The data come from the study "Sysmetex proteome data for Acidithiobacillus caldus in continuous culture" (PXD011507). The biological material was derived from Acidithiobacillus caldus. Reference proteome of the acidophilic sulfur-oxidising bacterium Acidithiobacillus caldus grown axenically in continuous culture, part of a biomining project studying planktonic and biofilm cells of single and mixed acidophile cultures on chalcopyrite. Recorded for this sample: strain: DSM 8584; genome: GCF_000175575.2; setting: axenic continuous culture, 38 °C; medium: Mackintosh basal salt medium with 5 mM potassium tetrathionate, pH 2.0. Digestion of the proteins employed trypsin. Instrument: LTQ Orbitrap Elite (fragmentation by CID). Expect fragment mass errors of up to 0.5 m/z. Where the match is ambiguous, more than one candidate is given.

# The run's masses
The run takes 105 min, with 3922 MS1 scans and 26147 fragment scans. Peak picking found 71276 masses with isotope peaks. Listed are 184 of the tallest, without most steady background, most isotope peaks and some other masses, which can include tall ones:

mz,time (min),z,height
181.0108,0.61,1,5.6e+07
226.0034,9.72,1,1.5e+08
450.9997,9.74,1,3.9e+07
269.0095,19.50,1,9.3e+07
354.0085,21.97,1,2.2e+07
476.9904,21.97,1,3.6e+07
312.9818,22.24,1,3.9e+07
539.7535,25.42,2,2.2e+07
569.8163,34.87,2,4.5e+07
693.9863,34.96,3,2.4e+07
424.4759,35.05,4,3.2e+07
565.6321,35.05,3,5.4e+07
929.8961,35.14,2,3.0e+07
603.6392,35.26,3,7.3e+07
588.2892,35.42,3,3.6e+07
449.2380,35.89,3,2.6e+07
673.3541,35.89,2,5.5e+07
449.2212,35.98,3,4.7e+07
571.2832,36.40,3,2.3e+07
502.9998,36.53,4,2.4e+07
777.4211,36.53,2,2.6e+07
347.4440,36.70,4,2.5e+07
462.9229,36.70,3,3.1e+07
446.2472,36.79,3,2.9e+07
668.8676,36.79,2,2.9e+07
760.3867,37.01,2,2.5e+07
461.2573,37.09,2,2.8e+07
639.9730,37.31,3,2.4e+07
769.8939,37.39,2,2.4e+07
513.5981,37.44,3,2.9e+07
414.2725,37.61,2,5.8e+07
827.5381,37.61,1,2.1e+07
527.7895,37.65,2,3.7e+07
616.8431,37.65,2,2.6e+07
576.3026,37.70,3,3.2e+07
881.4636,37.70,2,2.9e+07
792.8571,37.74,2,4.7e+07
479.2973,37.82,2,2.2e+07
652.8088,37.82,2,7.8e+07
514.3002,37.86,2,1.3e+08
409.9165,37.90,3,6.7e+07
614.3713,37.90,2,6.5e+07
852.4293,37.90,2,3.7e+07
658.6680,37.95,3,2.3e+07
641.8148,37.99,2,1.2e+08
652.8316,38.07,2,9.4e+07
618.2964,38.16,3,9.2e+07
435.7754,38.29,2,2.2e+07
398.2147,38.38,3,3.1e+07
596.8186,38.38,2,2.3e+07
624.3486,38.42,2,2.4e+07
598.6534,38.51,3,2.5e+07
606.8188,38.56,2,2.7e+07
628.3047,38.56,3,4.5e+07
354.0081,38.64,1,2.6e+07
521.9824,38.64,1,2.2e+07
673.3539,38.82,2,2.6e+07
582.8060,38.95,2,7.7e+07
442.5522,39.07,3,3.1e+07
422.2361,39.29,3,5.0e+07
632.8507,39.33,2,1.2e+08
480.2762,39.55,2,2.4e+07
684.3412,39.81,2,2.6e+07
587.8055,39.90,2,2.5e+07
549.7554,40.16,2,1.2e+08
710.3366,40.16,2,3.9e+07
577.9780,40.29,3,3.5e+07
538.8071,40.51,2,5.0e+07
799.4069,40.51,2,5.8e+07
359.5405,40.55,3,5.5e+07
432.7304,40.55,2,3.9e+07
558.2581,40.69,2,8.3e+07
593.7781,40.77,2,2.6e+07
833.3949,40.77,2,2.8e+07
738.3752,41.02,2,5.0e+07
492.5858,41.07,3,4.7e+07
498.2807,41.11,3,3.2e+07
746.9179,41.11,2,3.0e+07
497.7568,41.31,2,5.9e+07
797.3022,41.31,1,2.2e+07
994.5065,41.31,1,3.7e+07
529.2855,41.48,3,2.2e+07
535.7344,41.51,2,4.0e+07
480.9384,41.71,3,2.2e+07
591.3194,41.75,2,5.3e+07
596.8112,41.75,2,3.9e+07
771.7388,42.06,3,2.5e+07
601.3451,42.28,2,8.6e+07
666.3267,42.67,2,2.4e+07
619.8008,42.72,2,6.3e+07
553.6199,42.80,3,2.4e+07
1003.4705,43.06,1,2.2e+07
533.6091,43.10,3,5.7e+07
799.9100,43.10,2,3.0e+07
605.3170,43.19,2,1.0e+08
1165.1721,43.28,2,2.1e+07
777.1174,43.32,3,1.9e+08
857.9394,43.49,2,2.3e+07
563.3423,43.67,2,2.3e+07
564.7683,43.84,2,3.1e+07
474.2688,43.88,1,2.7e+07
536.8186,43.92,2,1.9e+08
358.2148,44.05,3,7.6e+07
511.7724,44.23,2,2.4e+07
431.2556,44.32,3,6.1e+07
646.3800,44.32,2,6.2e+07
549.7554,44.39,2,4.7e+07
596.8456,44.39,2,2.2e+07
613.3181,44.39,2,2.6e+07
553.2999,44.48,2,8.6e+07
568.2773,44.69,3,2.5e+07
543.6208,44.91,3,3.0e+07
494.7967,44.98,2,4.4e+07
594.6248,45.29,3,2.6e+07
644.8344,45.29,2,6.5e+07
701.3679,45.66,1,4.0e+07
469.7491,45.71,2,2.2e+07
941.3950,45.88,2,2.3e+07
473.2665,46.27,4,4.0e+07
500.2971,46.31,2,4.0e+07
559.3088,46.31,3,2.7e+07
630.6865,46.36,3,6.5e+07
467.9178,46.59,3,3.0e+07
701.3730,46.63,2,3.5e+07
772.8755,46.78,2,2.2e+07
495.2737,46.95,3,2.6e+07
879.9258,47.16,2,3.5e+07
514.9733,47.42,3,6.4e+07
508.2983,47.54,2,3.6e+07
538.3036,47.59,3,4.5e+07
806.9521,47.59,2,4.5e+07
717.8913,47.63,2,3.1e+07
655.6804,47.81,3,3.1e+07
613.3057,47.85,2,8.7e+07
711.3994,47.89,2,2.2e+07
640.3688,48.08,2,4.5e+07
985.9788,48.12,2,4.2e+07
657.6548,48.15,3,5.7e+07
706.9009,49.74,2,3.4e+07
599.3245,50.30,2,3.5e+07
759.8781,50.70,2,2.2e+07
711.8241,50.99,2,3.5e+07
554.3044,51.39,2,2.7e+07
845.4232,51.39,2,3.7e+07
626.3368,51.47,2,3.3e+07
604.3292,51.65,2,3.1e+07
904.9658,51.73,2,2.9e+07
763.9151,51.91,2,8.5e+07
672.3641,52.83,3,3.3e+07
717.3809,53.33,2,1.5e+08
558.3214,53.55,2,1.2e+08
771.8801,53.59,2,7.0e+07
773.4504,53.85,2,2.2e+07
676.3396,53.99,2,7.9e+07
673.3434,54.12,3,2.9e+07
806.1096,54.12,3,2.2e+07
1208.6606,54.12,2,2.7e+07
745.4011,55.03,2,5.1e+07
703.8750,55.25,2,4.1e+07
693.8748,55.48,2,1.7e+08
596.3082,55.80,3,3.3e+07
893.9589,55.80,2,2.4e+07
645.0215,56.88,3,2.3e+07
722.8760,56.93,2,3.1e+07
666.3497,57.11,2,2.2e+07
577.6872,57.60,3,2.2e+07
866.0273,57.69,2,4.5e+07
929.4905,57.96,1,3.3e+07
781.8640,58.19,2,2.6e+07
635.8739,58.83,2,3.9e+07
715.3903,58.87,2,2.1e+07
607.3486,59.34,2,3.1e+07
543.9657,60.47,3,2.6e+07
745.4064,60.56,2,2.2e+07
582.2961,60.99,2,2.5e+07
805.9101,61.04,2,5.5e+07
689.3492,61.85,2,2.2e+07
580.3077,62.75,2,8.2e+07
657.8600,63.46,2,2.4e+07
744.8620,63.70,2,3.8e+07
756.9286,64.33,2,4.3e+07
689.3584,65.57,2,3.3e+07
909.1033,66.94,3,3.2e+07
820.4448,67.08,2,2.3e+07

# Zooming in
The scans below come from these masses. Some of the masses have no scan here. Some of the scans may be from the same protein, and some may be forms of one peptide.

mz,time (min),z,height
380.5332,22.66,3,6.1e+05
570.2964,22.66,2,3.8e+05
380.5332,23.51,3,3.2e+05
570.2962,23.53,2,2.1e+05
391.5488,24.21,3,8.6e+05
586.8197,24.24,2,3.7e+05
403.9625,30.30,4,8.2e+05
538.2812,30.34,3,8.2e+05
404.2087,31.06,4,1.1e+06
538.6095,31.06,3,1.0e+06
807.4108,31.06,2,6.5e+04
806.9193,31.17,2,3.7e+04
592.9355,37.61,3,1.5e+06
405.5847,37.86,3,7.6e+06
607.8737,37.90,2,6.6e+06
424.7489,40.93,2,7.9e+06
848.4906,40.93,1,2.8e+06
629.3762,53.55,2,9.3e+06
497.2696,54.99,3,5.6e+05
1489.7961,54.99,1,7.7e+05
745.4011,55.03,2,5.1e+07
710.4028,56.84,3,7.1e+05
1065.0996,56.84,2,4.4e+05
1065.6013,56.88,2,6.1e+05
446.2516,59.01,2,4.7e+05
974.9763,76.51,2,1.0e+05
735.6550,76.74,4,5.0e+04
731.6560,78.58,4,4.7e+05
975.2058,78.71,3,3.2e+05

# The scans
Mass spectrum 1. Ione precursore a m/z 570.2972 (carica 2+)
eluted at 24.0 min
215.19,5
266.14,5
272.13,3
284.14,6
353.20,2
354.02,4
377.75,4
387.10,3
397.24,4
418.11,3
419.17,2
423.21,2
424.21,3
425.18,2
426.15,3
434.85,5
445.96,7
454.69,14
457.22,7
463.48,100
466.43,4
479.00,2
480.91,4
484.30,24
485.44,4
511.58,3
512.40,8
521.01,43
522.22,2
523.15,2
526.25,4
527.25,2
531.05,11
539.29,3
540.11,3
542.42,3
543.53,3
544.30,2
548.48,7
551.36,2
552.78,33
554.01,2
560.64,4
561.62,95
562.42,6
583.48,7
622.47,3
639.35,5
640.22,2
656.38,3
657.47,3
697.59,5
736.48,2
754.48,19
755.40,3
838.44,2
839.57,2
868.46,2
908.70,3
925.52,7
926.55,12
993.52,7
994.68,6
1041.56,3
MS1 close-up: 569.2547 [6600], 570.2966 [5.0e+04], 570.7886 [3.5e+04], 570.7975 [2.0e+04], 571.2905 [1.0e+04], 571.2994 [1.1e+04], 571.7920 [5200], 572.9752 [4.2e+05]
Top candidate: VDGNGNVSIHK, 99%
Fragment assignments: b2 215.19, y2-H2O 266.14, b3 272.13, y2 284.14, y7++ 377.75, y3 397.24, y8++ 434.85, y9-H2O++ or y9-NH3++ 454.69, y9++ 463.48, y4 484.30, y4 isotope 485.44, y10++ 521.01, b6-H2O 539.29, precursor-H2O++ 561.62, y5 583.48, b7-NH3 639.35, b7-NH3 isotope 640.22, b7 656.38, y6 697.59, y7-H2O 736.48, y7 754.48, y7 isotope 755.40, b9-H2O 838.44, y9 925.52, b10 993.52

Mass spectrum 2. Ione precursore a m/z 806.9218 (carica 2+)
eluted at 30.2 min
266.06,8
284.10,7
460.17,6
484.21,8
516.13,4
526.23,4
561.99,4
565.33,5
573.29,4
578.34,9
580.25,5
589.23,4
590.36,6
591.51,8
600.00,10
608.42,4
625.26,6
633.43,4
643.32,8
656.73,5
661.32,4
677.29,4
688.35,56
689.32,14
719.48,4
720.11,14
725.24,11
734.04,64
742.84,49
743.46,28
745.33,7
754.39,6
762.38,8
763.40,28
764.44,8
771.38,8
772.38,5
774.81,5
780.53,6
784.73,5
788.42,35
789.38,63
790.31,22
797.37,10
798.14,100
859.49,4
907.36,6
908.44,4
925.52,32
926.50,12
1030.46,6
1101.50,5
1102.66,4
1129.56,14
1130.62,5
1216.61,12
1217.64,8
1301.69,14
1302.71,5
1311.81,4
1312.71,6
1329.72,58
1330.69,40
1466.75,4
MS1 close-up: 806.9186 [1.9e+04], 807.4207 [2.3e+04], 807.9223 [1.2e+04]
Compared with scan 1, this peptide measures about 473.25 Da heavier. Shared peaks include that scan's y2, y4, y7 and y9. Shifted by that mass: that scan's b2 to 688.35 (b6 here), b3 to 745.33 (b7 here), b7 to 1129.56 (b11 here), b10 to 1466.75 (b14 here).
Top candidate: MVSRVDGNGNVSIHK, 99%
Fragment assignments: y2 284.10, y4 484.21, b5 573.29, b12-H2O++ 600.00, b6 688.35, b6 isotope 689.32, b14++ 734.04, b7 745.33, y7 754.39, precursor-H2O++ 798.14, b8 859.49, y9 925.52, y9 isotope 926.50, b10 1030.46, b11 1129.56, b11 isotope 1130.62, b12 1216.61, b12 isotope 1217.64, a13 1301.69, b13-H2O 1311.81, b13-NH3 1312.71, b13 1329.72, b13 isotope 1330.69, b14 1466.75

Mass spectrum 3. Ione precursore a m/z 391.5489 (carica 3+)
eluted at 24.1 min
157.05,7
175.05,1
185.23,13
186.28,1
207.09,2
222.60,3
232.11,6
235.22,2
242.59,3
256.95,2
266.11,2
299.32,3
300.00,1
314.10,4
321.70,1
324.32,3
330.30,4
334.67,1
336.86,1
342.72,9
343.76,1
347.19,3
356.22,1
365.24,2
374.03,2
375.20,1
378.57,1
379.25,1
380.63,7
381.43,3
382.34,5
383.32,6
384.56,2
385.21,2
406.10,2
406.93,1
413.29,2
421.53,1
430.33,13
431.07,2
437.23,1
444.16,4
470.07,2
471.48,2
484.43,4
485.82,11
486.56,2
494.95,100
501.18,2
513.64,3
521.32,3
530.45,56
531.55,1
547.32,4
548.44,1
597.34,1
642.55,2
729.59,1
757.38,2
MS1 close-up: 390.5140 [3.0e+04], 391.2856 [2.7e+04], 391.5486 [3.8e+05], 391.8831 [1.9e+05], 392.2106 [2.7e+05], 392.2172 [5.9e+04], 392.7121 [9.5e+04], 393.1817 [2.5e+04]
Top candidate: IAEVTKSPDGR, 99%
Fragment assignments: b2 185.23, y4++ 222.60, y2 232.11, b3 314.10, y3 347.19, y7++ 380.63, y8++ 430.33, y4 444.16, y9-H2O++ 485.82, y9++ 494.95, y10-H2O++ 521.32, y10++ 530.45

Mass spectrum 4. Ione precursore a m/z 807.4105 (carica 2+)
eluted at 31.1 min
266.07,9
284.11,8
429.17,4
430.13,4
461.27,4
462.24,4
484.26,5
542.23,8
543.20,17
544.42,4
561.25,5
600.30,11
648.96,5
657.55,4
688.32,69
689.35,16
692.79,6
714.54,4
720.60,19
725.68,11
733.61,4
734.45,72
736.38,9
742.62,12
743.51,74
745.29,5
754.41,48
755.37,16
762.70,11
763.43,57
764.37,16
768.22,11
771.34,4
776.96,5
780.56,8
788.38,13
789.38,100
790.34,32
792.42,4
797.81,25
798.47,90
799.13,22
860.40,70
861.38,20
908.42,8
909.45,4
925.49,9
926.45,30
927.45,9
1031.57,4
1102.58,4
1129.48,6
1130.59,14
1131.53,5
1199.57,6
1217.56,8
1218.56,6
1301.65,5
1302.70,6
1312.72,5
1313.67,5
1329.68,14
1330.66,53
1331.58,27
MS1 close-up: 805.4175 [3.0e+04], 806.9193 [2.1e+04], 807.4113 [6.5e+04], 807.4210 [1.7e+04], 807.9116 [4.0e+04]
Relative to scan 2, the neutral mass is about 0.98 Da heavier. Recurring here: scan 2's b6, b7, b14++, y2, y4 and y7.
Top candidate: MVSRVDGN[Deamidated]GNVSIHK, 99%
Fragment assignments: y2-H2O 266.07, y2 284.11, y4 484.26, y12++ 648.96, b6 688.32, b6 isotope 689.35, b14++ 734.45, y7-H2O 736.38, b7 745.29, y7 754.41, y7 isotope 755.37, precursor-H2O++ 798.47, b8 860.40, b8 isotope 861.38, y9-H2O 908.42, y9 926.45, y9 isotope 927.45, b10 1031.57, a11 1102.58, b11 1130.59, b11 isotope 1131.53, b12-H2O 1199.57, b12 1217.56, b12 isotope 1218.56, a13 1302.70, b13-H2O 1312.72, b13 1330.66, b13 isotope 1331.58

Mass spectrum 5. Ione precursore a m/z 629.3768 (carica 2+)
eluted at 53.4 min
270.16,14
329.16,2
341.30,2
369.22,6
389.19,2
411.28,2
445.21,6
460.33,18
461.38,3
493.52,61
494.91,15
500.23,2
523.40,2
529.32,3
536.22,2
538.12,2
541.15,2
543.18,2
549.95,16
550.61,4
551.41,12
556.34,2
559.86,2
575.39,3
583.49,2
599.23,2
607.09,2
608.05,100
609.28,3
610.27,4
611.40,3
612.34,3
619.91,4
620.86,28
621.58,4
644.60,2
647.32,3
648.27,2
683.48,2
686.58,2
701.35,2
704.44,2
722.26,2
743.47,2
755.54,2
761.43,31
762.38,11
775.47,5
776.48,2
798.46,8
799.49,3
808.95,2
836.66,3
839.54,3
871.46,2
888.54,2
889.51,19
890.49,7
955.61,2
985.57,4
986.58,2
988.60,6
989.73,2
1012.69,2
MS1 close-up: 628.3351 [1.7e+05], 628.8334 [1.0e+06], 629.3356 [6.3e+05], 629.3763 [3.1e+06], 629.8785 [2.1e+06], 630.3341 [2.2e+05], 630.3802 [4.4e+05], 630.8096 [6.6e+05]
Top candidate: [Carbamyl]-LLVKGEDTLVK, 85%
Fragment assignments: b2 270.16, b3 369.22, y4 460.33, y4 isotope 461.38, y9++ 494.91, y10++ 551.41, y5 575.39, y7-H2O 743.47, y7 761.43, y7 isotope 762.38, b7 798.46, b7 isotope 799.49, y8 889.51, y8 isotope 890.49, y9 988.60, y9 isotope 989.73

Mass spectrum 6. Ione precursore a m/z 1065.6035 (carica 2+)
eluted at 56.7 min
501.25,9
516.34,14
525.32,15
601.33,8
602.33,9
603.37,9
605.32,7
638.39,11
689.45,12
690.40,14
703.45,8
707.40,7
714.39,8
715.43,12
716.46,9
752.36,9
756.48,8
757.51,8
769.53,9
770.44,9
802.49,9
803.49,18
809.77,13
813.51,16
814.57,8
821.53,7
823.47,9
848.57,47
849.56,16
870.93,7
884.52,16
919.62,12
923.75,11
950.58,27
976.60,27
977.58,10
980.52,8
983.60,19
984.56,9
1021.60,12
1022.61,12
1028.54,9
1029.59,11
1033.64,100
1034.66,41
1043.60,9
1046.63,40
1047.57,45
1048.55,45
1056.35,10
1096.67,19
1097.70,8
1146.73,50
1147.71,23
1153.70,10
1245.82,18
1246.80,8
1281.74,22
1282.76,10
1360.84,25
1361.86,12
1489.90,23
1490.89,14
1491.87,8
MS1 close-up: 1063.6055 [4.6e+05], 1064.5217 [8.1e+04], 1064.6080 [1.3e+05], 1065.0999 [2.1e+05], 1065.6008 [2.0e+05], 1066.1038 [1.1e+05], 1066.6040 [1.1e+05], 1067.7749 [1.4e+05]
Top candidate: AVIVEKEDVLGGAPIISGYAK as its M+1 isotope, 99%
Fragment assignments: y5 525.32, y6 638.39, b7 769.53, y16++ 809.77, y8 848.57, y8 isotope 849.56, b8 884.52, y9 919.62, y18++ 923.75, y10 976.60, y10 isotope 977.58, y19++ 980.52, b9 983.60, b9 isotope 984.56, y11 1033.64, y11 isotope 1034.66, precursor-H2O++ 1056.35, b10 1096.67, b10 isotope 1097.70, y12 1146.73, y12 isotope 1147.71, b11 1153.70, y13 1245.82, y13 isotope 1246.80, b13 1281.74, b13 isotope 1282.76, y14 1360.84, y14 isotope 1361.86, y15 1489.90, y15 isotope 1490.89, b15 1491.87

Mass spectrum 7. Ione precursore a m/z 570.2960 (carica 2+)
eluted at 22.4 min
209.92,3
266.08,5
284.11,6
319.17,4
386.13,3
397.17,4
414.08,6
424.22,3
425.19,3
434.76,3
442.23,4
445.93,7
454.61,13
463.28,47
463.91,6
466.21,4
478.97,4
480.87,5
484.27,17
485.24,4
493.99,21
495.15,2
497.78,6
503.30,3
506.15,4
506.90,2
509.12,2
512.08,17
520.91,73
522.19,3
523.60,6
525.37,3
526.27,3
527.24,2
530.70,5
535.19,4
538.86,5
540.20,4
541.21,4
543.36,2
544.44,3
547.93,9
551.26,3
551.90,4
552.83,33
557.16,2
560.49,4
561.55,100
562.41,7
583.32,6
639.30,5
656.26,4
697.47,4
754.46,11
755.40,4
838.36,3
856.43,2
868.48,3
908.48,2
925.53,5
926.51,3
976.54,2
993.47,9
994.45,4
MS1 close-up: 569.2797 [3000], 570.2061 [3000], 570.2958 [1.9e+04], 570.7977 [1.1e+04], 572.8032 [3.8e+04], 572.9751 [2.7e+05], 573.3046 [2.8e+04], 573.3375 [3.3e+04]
Same precursor as scan 1, but 2 min earlier. Recurring here: that scan's y3, y4, y5, y6, y7, y9, y9++ and y10++.
Top candidate: VDGNGNVSIHK, 99%
Fragment assignments: y2 284.11, b4 386.13, y3 397.17, y9++ 463.28, y4 484.27, y4 isotope 485.24, y10++ 520.91, b6-NH3 540.20, b6 557.16, precursor-H2O++ 561.55, y5 583.32, b7-NH3 639.30, b7 656.26, y6 697.47, y7 754.46, y7 isotope 755.40, b9-H2O 838.36, b9 856.43, y8 868.48, y9-NH3 908.48, y9 925.53, y9 isotope 926.51, b10-NH3 976.54, b10 993.47, b10 isotope 994.45

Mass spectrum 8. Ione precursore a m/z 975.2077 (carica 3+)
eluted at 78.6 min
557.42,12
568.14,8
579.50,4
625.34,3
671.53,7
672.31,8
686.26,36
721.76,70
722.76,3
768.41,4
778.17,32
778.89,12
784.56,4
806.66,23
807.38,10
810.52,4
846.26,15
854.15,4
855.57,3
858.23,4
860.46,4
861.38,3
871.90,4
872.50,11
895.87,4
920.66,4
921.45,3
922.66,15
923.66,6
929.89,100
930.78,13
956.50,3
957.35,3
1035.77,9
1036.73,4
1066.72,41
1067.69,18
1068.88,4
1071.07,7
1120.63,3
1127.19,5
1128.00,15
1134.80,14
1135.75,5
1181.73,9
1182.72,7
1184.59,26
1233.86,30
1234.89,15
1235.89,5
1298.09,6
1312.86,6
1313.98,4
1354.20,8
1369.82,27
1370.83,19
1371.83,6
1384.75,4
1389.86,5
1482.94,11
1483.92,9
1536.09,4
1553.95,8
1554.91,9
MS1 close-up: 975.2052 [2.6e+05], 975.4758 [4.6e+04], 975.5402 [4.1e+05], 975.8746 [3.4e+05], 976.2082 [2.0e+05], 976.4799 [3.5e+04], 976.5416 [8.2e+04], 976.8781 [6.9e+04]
Top candidate: RPIVIPMDIVVHAIGMDPNALNPEIAK, 99%
Fragment assignments: y5 557.42, b10++ 568.14, b5 579.50, y6 671.53, b12++ 686.26, b13++ 721.76, b14++ 778.17, y7 784.56, b15++ 806.66, y16++ 846.26, y8 855.57, b8 922.66, b8 isotope 923.66, b17++ 929.89, b9 1035.77, b9 isotope 1036.73, y10 1066.72, y10 isotope 1067.69, b21++ 1127.19, b10 1134.80, b10 isotope 1135.75, y11 1181.73, y11 isotope 1182.72, b22++ 1184.59, b11 1233.86, b11 isotope 1234.89, y12 1312.86, y12 isotope 1313.98, b25++ 1354.20, y13 1369.82, y14 1482.94, y14 isotope 1483.92, y15 1553.95, b14 1554.91

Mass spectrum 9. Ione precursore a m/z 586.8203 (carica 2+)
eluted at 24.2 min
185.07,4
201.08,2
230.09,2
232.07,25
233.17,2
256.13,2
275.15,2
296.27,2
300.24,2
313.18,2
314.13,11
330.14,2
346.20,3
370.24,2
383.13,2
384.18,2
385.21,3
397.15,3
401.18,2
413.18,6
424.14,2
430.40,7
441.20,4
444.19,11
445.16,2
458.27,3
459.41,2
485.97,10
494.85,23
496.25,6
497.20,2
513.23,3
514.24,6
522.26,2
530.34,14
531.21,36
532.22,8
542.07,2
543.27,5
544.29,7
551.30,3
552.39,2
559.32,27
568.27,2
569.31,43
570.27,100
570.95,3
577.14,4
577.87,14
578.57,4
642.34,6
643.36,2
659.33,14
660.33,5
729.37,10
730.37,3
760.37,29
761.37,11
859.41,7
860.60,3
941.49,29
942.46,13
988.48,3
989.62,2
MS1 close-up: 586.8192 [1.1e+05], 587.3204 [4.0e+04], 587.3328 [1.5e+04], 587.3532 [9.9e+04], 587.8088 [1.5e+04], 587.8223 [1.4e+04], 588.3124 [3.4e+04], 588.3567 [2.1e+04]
Same neutral mass as scan 3, in a different charge state and at about the same time. Shared peaks include that scan's b2, b3, y2, y4, y8++, y9++ and y10++.
Top candidate: IAEVTKSPDGR, 99%
Fragment assignments: b2 185.07, y2 232.07, b3-H2O 296.27, b3 314.13, a4 385.21, b4 413.18, y8++ 430.40, y4 444.19, y4 isotope 445.16, y9++ 494.85, b5-H2O 496.25, b5-H2O isotope 497.20, y5-H2O 513.23, b5 514.24, y10++ 530.34, y5 531.21, y5 isotope 532.22, precursor-H2O++ 577.87, b6 642.34, b6 isotope 643.36, y6 659.33, y6 isotope 660.33, b7 729.37, b7 isotope 730.37, y7 760.37, y7 isotope 761.37, y8 859.41, y8 isotope 860.60, b9 941.49, b9 isotope 942.46, y9 988.48, y9 isotope 989.62

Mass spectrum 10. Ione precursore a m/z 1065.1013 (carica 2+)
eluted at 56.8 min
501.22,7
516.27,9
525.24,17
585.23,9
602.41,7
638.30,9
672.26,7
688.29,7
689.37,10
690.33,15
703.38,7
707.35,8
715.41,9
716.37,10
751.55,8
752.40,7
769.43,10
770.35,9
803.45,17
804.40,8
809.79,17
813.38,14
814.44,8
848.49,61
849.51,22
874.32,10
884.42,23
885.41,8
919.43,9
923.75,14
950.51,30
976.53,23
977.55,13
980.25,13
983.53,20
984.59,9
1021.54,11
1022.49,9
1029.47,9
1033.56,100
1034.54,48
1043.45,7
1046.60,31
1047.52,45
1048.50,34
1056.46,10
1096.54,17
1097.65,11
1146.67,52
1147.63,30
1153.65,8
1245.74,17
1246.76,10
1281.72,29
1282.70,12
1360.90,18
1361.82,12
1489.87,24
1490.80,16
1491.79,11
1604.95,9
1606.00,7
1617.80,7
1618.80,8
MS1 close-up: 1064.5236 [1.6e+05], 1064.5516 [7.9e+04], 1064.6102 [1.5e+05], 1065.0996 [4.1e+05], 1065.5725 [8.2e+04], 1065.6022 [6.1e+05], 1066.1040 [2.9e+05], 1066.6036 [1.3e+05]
Top candidate: AVIVEKEDVLGGAPIISGYAK, 99%
Fragment assignments: y5 525.24, y6 638.30, y7 or b7-H2O 751.55, b7 769.43, y8 848.49, y8 isotope 849.51, b8 884.42, b8 isotope 885.41, y9 919.43, y18++ 923.75, y10 976.53, y10 isotope 977.55, y19++ 980.25, b9 983.53, b9 isotope 984.59, y11 1033.56, y11 isotope 1034.54, b10 1096.54, b10 isotope 1097.65, y12 1146.67, y12 isotope 1147.63, b11 1153.65, y13 1245.74, y13 isotope 1246.76, b13 1281.72, b13 isotope 1282.70, y15 1489.87, y15 isotope 1490.80, b16 1604.95, b16 isotope 1606.00, y16 1617.80, y16 isotope 1618.80

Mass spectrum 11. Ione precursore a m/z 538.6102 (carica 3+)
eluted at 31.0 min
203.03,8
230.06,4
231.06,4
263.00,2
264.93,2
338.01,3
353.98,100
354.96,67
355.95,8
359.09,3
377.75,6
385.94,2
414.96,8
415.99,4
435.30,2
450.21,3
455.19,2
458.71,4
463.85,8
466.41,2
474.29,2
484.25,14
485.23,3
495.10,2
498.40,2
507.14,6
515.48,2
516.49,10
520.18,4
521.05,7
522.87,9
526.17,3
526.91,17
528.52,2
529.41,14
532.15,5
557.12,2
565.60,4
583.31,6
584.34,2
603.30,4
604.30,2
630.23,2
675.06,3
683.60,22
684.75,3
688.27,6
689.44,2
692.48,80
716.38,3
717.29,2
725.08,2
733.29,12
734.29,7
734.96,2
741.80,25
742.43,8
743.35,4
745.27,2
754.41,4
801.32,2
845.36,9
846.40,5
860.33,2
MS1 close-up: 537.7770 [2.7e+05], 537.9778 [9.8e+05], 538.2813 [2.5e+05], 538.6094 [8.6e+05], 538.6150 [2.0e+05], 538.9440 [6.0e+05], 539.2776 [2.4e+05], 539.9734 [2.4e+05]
Same neutral mass as scan 4, at another charge and at about the same time. Recurring here: that scan's b6, b7, b8, y4 and y7.
Top candidate: MVSRVDGN[Deamidated]GNVSIHK, 98%
Fragment assignments: a2 203.03, y7++ 377.75, y8++ 435.30, y9++ 463.85, y4 484.25, y4 isotope 485.23, b10++ 516.49, y5 583.31, y5 isotope 584.34, y13-H2O++ 683.60, b6 688.27, b6 isotope 689.44, y13++ 692.48, y14-NH3++ or y14-H2O++ 733.29, y14++ 741.80, b7 745.27, y7 754.41, b8 860.33

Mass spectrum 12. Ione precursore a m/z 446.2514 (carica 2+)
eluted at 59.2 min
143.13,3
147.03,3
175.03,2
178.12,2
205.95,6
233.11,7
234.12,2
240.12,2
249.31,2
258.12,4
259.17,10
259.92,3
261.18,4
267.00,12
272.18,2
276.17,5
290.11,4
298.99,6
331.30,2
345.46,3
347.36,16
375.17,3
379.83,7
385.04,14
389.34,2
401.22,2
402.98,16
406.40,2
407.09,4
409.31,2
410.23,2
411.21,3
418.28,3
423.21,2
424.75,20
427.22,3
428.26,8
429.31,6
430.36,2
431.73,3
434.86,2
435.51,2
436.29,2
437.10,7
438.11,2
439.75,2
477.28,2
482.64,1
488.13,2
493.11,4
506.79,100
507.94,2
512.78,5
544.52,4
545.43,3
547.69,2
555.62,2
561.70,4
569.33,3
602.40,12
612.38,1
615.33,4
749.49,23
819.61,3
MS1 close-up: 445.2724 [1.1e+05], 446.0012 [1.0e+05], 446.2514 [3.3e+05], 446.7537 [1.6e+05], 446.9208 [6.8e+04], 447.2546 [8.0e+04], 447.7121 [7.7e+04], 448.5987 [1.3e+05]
Top candidate: [Carbamyl]-VFGVGLEK, 90%
Fragment assignments: b1 143.13, y1 147.03, y2-H2O 258.12, y2-NH3 259.17, y2 276.17, b2 290.11, b3 347.36, a4 418.28, b4-H2O or y4-H2O 428.26, y6 602.40, y7 749.49

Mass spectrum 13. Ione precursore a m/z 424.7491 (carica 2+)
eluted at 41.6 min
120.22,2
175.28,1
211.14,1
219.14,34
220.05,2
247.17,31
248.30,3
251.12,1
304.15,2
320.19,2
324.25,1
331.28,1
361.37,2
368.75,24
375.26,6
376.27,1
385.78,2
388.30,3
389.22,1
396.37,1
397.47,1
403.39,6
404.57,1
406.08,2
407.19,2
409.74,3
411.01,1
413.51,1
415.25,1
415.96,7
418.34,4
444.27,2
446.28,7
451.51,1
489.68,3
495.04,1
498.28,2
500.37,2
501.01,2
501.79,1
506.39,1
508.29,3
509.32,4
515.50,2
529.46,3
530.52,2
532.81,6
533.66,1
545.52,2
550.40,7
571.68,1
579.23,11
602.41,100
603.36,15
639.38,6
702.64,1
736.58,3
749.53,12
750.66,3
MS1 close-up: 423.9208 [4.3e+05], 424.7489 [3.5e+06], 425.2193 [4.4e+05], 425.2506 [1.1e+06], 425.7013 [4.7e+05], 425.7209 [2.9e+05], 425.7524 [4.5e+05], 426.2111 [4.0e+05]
Compared with scan 12, the neutral mass is about 43.00 Da lighter. The peaks in common include that scan's y6 and y7. Shifted by that mass: that scan's b2 to 247.17, b3 to 304.15.
Top candidate: VFGVGLEK, 95%
Fragment assignments: a2 219.14, b2 247.17, b3 304.15, b4 403.39, b4 isotope 404.57, precursor-H2O++ 415.96, y4 446.28, y6 602.41, y6 isotope 603.36, y7 749.53, y7 isotope 750.66

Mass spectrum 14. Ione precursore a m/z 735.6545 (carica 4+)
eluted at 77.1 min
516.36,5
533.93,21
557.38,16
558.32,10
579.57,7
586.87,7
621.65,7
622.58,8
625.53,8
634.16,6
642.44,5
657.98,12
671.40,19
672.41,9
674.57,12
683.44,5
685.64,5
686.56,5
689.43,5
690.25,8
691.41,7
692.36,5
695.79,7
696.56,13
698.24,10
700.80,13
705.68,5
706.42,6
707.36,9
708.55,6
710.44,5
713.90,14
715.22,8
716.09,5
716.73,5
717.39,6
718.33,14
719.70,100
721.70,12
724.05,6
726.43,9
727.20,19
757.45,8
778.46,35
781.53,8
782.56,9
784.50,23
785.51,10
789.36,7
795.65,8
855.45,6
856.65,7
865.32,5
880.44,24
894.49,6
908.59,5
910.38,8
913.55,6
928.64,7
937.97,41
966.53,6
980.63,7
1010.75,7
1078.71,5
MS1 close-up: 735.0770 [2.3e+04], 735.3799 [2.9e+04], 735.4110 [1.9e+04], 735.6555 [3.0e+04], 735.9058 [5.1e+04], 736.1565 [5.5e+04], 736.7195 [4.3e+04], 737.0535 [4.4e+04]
Compared with scan 8, this peptide measures about 15.99 Da heavier. The peaks in common include that scan's b5, y5, y6, y7 and y8. Shifted by that mass, divided by the ion's charge: scan 8's b17++ to 937.97.
Top candidate: RPIVIPM[Oxidation]DIVVHAIGMDPNALNPEIAK, 55%; RPIVIPMDIVVHAIGM[Oxidation]DPNALNPEIAK, 45%
Positional isomers that this scan does not fully resolve.
Fragment assignments (top candidate): y10++ 533.93, y5 557.38, b5 579.57, b11++ or b17+++ 625.53, b18+++ 657.98, y6 671.40, y6 isotope 672.41, b20+++ 719.70, b21+++ 757.45, y7 784.50, y7 isotope 785.51, y8 855.45, b16++ 880.44, b17++ 937.97, b20++ 1078.71

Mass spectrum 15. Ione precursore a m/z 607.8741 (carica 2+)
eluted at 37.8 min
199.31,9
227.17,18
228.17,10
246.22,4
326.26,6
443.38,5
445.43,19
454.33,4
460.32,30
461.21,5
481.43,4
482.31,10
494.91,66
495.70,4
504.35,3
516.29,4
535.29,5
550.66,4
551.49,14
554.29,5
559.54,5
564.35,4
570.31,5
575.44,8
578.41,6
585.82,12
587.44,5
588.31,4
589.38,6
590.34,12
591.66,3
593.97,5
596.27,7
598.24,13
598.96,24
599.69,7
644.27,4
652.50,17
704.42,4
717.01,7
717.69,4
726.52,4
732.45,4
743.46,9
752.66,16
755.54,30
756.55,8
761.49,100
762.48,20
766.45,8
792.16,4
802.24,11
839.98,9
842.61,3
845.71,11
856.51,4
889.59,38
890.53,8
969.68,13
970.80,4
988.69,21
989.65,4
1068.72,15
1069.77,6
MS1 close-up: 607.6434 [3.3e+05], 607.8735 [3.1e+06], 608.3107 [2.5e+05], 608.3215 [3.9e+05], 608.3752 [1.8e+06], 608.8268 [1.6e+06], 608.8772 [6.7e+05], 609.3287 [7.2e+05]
Compared with scan 5, the neutral mass is about 43.01 Da lighter. The peaks in common include that scan's y4, y5, y7, y8, y9, y9++ and y10++. Moved by the same mass: that scan's b2 to 227.17, b3 to 326.26, b7 to 755.54.
Top candidate: LLVKGEDTLVK, 99%
Fragment assignments: a2 199.31, b2 227.17, y2 246.22, b3 326.26, y4-NH3 443.38, y8++ 445.43, b4 454.33, y4 460.32, y4 isotope 461.21, y9++ 494.91, y10++ 551.49, y5 575.44, precursor-H2O++ 598.96, y6 704.42, y7-H2O 743.46, b7 755.54, b7 isotope 756.55, y7 761.49, y7 isotope 762.48, b8 856.51, y8 889.59, y8 isotope 890.53, b9 969.68, b9 isotope 970.80, y9 988.69, y9 isotope 989.65, b10 1068.72, b10 isotope 1069.77

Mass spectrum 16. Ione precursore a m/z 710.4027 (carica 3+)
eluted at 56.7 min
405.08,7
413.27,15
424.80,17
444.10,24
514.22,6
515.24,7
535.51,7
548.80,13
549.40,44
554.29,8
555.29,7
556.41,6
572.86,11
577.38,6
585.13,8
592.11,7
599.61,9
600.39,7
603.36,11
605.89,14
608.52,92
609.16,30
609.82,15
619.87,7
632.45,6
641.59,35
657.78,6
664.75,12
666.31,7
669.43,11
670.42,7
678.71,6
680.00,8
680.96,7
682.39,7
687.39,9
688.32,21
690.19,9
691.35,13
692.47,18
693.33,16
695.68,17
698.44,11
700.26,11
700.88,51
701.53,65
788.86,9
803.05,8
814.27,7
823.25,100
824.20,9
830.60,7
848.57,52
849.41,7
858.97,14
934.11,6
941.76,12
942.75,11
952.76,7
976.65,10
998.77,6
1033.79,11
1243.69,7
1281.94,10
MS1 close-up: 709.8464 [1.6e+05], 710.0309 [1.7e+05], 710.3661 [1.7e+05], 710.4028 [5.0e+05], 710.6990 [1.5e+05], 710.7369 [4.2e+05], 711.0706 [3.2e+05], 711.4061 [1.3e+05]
Top candidate: AVIVEKEDVLGGAPIISGYAK, 90%
Fragment assignments: y8++ 424.80, b10++ 548.80, b12++ 605.89, b13-H2O++ 632.45, b13++ 641.59, b14++ 690.19, b16++ 803.05, y8-H2O 830.60, y8 848.57, y8 isotope 849.41, y10 976.65

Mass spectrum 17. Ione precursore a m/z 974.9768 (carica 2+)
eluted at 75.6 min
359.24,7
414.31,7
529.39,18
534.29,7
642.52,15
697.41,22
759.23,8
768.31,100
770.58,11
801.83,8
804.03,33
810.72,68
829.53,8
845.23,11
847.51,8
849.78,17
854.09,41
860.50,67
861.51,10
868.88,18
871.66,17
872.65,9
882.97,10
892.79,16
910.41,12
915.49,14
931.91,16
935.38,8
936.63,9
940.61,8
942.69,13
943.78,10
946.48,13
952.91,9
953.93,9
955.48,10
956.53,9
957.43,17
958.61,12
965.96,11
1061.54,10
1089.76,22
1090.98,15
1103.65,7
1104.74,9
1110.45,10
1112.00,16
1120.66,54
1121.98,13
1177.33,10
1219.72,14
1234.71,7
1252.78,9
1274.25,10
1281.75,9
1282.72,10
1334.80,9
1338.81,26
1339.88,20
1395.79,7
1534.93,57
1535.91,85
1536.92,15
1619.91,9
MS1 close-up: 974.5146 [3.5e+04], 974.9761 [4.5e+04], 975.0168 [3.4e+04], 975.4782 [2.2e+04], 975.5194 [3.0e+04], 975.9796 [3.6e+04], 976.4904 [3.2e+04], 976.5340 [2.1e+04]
Top candidate: ELSPSTDVFIYYMDIR, 99%
Fragment assignments: y4 534.29, y5 697.41, y13++ 810.72, b8 829.53, y14++ 854.09, y6 860.50, y6 isotope 861.51, y7-H2O 955.48, precursor-H2O++ 965.96, b10 1089.76, y8-NH3 1103.65, y8 1120.66, y9 1219.72, b11-H2O 1234.71, b11 1252.78, y10 1334.80, y13 1619.91

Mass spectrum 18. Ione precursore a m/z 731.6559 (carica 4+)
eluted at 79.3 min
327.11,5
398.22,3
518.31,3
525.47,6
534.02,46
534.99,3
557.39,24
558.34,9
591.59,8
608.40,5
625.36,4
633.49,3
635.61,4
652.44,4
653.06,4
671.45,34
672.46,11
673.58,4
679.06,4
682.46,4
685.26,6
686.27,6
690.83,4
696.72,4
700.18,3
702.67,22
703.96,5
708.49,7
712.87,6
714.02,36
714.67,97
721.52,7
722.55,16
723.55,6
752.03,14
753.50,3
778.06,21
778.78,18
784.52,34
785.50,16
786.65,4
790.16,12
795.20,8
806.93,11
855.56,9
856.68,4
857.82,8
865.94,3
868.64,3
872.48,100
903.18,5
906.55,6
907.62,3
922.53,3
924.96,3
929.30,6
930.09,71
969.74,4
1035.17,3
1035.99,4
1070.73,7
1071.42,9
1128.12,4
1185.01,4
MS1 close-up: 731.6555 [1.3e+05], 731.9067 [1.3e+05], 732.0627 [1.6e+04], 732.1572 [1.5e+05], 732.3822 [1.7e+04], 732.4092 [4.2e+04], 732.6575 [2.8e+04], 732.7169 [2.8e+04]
The same neutral mass as scan 8, in a different charge state. Shared peaks include that scan's b8, b13++, b15++, y5, y6, y7 and y8.
Top candidate: RPIVIPMDIVVHAIGMDPNALNPEIAK, 99%
Fragment assignments: y10++ 534.02, y5 557.39, y5 isotope 558.34, y11++ or y17-H2O+++ 591.59, y6 671.45, y6 isotope 672.46, b20+++ 714.02, b13++ 721.52, b21+++ 752.03, y7 784.52, y7 isotope 785.50, b22+++ 790.16, b15++ 806.93, y8 855.56, y8 isotope 856.68, b16++ 872.48, b8 922.53, b19++ 1035.17, b20++ 1070.73

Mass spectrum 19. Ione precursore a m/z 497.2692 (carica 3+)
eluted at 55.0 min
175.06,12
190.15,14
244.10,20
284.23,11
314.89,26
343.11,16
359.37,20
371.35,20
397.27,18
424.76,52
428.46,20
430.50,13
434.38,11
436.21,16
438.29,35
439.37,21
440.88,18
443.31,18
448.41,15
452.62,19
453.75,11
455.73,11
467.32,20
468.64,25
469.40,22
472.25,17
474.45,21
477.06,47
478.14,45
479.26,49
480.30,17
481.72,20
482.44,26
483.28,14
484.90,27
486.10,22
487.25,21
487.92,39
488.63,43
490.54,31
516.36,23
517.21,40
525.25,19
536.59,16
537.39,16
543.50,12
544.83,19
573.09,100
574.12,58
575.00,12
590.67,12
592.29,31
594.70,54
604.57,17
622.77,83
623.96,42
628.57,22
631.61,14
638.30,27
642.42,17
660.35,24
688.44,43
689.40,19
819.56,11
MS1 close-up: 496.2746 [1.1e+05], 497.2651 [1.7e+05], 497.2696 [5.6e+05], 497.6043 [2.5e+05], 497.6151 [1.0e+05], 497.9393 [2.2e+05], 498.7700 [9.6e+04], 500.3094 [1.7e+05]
Against scan 10, this peptide measures about 639.40 Da lighter. The peaks in common include that scan's y5 and y6. Moved by the same mass: that scan's b13 to 642.42 (b7 here).
Top candidate: EDVLGGAPIISGYAK, 98%
Fragment assignments: y8++ 424.76, y4 438.29, y10++ 488.63, y11++ 517.21, y5 525.25, y6 638.30, b7 642.42

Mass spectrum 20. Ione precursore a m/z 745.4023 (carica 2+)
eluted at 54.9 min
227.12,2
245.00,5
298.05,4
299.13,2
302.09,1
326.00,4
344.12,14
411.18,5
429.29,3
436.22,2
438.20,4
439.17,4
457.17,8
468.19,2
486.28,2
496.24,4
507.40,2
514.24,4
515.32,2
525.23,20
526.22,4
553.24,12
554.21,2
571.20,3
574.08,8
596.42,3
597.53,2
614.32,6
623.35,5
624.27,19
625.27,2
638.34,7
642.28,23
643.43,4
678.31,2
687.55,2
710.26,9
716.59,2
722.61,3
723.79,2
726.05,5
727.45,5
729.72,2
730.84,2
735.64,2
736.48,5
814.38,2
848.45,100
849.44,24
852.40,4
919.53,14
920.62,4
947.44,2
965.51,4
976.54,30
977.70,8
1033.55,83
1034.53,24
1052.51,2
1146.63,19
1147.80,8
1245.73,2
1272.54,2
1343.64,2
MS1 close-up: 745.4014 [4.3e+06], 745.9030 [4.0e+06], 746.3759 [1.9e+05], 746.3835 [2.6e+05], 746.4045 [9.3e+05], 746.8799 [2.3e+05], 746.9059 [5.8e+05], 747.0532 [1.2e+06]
The same neutral mass as scan 19, in a different charge state and at about the same time. Recurring here: that scan's b7, y4, y5 and y6.
Top candidate: EDVLGGAPIISGYAK, 99%
Fragment assignments: b2-H2O 227.12, b2 245.00, b3-H2O 326.00, b3 344.12, a4 429.29, y4 438.20, b4-H2O 439.17, b4 457.17, a5 486.28, b5-H2O 496.24, b5 514.24, b5 isotope 515.32, y5 525.23, y5 isotope 526.22, b6-H2O 553.24, b6 571.20, y12++ 574.08, y13++ 623.35, b7-H2O 624.27, y6 638.34, b7 642.28, b7 isotope 643.43, precursor-H2O++ 736.48, y8 848.45, y8 isotope 849.44, b9 852.40, y9 919.53, y9 isotope 920.62, b10 965.51, y10 976.54, y10 isotope 977.70, y11 1033.55, b11 1052.51, y12 1146.63, y12 isotope 1147.80, y13 1245.73, b13 1272.54, b14 1343.64

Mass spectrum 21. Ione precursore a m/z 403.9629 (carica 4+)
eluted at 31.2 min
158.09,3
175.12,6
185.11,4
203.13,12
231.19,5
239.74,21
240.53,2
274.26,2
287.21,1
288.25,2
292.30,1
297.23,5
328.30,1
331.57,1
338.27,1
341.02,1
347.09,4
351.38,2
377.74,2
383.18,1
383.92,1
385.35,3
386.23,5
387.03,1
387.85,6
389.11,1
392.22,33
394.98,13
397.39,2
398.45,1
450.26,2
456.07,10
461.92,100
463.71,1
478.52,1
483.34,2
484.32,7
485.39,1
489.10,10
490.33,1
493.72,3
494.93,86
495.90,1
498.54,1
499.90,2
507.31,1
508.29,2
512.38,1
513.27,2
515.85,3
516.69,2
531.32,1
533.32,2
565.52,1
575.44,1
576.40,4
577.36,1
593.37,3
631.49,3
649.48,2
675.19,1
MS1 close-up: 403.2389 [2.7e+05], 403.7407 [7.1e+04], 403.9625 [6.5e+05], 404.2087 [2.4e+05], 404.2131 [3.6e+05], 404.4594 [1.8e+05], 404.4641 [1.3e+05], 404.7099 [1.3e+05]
Top candidate: MVSRVDGNGNVSIHK, 95%
Fragment assignments: a2 203.13, b2 231.19, y3 397.39, y13+++ 461.92, y4 484.32, y4 isotope 485.39, y14+++ 494.93, b10++ 515.85

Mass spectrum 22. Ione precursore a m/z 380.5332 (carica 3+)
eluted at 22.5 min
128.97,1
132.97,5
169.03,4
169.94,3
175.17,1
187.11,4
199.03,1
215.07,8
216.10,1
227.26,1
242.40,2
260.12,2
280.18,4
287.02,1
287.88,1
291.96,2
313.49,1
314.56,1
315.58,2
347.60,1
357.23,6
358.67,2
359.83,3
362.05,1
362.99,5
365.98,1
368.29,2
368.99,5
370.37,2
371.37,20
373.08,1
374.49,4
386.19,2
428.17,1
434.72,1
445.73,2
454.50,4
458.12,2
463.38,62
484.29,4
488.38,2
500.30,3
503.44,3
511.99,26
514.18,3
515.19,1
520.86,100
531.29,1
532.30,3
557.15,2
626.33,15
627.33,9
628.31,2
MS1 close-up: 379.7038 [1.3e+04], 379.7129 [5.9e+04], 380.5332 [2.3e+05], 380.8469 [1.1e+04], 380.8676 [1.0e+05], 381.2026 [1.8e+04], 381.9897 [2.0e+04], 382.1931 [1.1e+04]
The same neutral mass as scan 7, in a different charge state and at about the same time. Shared peaks include that scan's y4, y9++ and y10++.
Top candidate: VDGNGNVSIHK, 99%
Fragment assignments: a2 187.11, b2 215.07, y9++ 463.38, y4 484.29, y10-H2O++ 511.99, y10++ 520.86

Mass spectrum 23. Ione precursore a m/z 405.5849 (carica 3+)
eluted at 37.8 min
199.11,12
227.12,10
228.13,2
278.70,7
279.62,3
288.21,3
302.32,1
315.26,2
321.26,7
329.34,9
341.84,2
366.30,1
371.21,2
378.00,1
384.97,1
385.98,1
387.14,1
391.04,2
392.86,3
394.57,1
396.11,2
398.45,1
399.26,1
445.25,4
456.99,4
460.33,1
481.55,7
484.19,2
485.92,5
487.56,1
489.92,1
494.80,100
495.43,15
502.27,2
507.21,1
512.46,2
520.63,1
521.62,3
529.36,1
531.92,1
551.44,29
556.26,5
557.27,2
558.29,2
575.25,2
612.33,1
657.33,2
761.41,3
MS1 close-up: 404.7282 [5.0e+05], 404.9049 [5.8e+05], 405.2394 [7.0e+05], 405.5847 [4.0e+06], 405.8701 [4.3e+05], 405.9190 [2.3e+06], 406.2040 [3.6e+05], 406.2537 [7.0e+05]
The same neutral mass as scan 15, at another charge and at about the same time. Recurring here: scan 15's b2, y7, y8++, y9++ and y10++.
Top candidate: LLVKGEDTLVK, 99%
Fragment assignments: a2 199.11, b2 227.12, y5++ 288.21, y8++ 445.25, y9++ 494.80, y10++ 551.44, y7 761.41

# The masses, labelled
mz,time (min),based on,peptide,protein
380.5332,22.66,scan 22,VDGNGNVSIHK,hdrA
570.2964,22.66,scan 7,VDGNGNVSIHK,hdrA
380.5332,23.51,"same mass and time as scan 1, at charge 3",VDGNGNVSIHK,hdrA
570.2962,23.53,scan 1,VDGNGNVSIHK,hdrA
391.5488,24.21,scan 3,IAEVTKSPDGR,hdrA
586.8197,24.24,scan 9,IAEVTKSPDGR,hdrA
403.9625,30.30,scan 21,MVSRVDGNGNVSIHK,hdrA
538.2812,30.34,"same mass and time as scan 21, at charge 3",MVSRVDGNGNVSIHK,hdrA
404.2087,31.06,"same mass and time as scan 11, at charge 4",MVSRVDGN[Deamidated]GNVSIHK,hdrA
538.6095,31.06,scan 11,MVSRVDGN[Deamidated]GNVSIHK,hdrA
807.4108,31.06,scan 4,MVSRVDGN[Deamidated]GNVSIHK,hdrA
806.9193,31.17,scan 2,MVSRVDGNGNVSIHK,hdrA
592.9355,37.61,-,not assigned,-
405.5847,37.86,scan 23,LLVKGEDTLVK,hdrA
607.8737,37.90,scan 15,LLVKGEDTLVK,hdrA
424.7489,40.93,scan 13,VFGVGLEK,a variant or close relative of hdrA
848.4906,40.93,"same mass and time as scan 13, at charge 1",VFGVGLEK,a variant or close relative of hdrA
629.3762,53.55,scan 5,[Carbamyl]-LLVKGEDTLVK,hdrA
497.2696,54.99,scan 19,EDVLGGAPIISGYAK,hdrA
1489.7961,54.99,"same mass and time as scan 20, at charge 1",EDVLGGAPIISGYAK,hdrA
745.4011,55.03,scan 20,EDVLGGAPIISGYAK,hdrA
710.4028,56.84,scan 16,AVIVEKEDVLGGAPIISGYAK,hdrA
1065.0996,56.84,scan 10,AVIVEKEDVLGGAPIISGYAK,hdrA
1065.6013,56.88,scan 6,AVIVEKEDVLGGAPIISGYAK as its M+1 isotope,hdrA
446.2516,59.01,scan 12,[Carbamyl]-VFGVGLEK,a variant or close relative of hdrA
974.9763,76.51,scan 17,ELSPSTDVFIYYMDIR,hdrA
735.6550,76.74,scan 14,RPIVIPM[Oxidation]DIVVHAIGMDPNALNPEIAK (site uncertain),hdrA
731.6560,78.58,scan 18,RPIVIPMDIVVHAIGMDPNALNPEIAK,hdrA
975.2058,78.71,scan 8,RPIVIPMDIVVHAIGMDPNALNPEIAK,hdrA

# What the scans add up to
- Scans 1, 2, 3, 4, 5, 6, 7, 8, 9, 10, 11, 12, 13, 14, 15, 16, 17, 18, 19, 20, 21, 22 and 23: 9 peptides of Heterodisulfide reductase subunit A (hdrA, A0A088S9J9) or of its close relatives.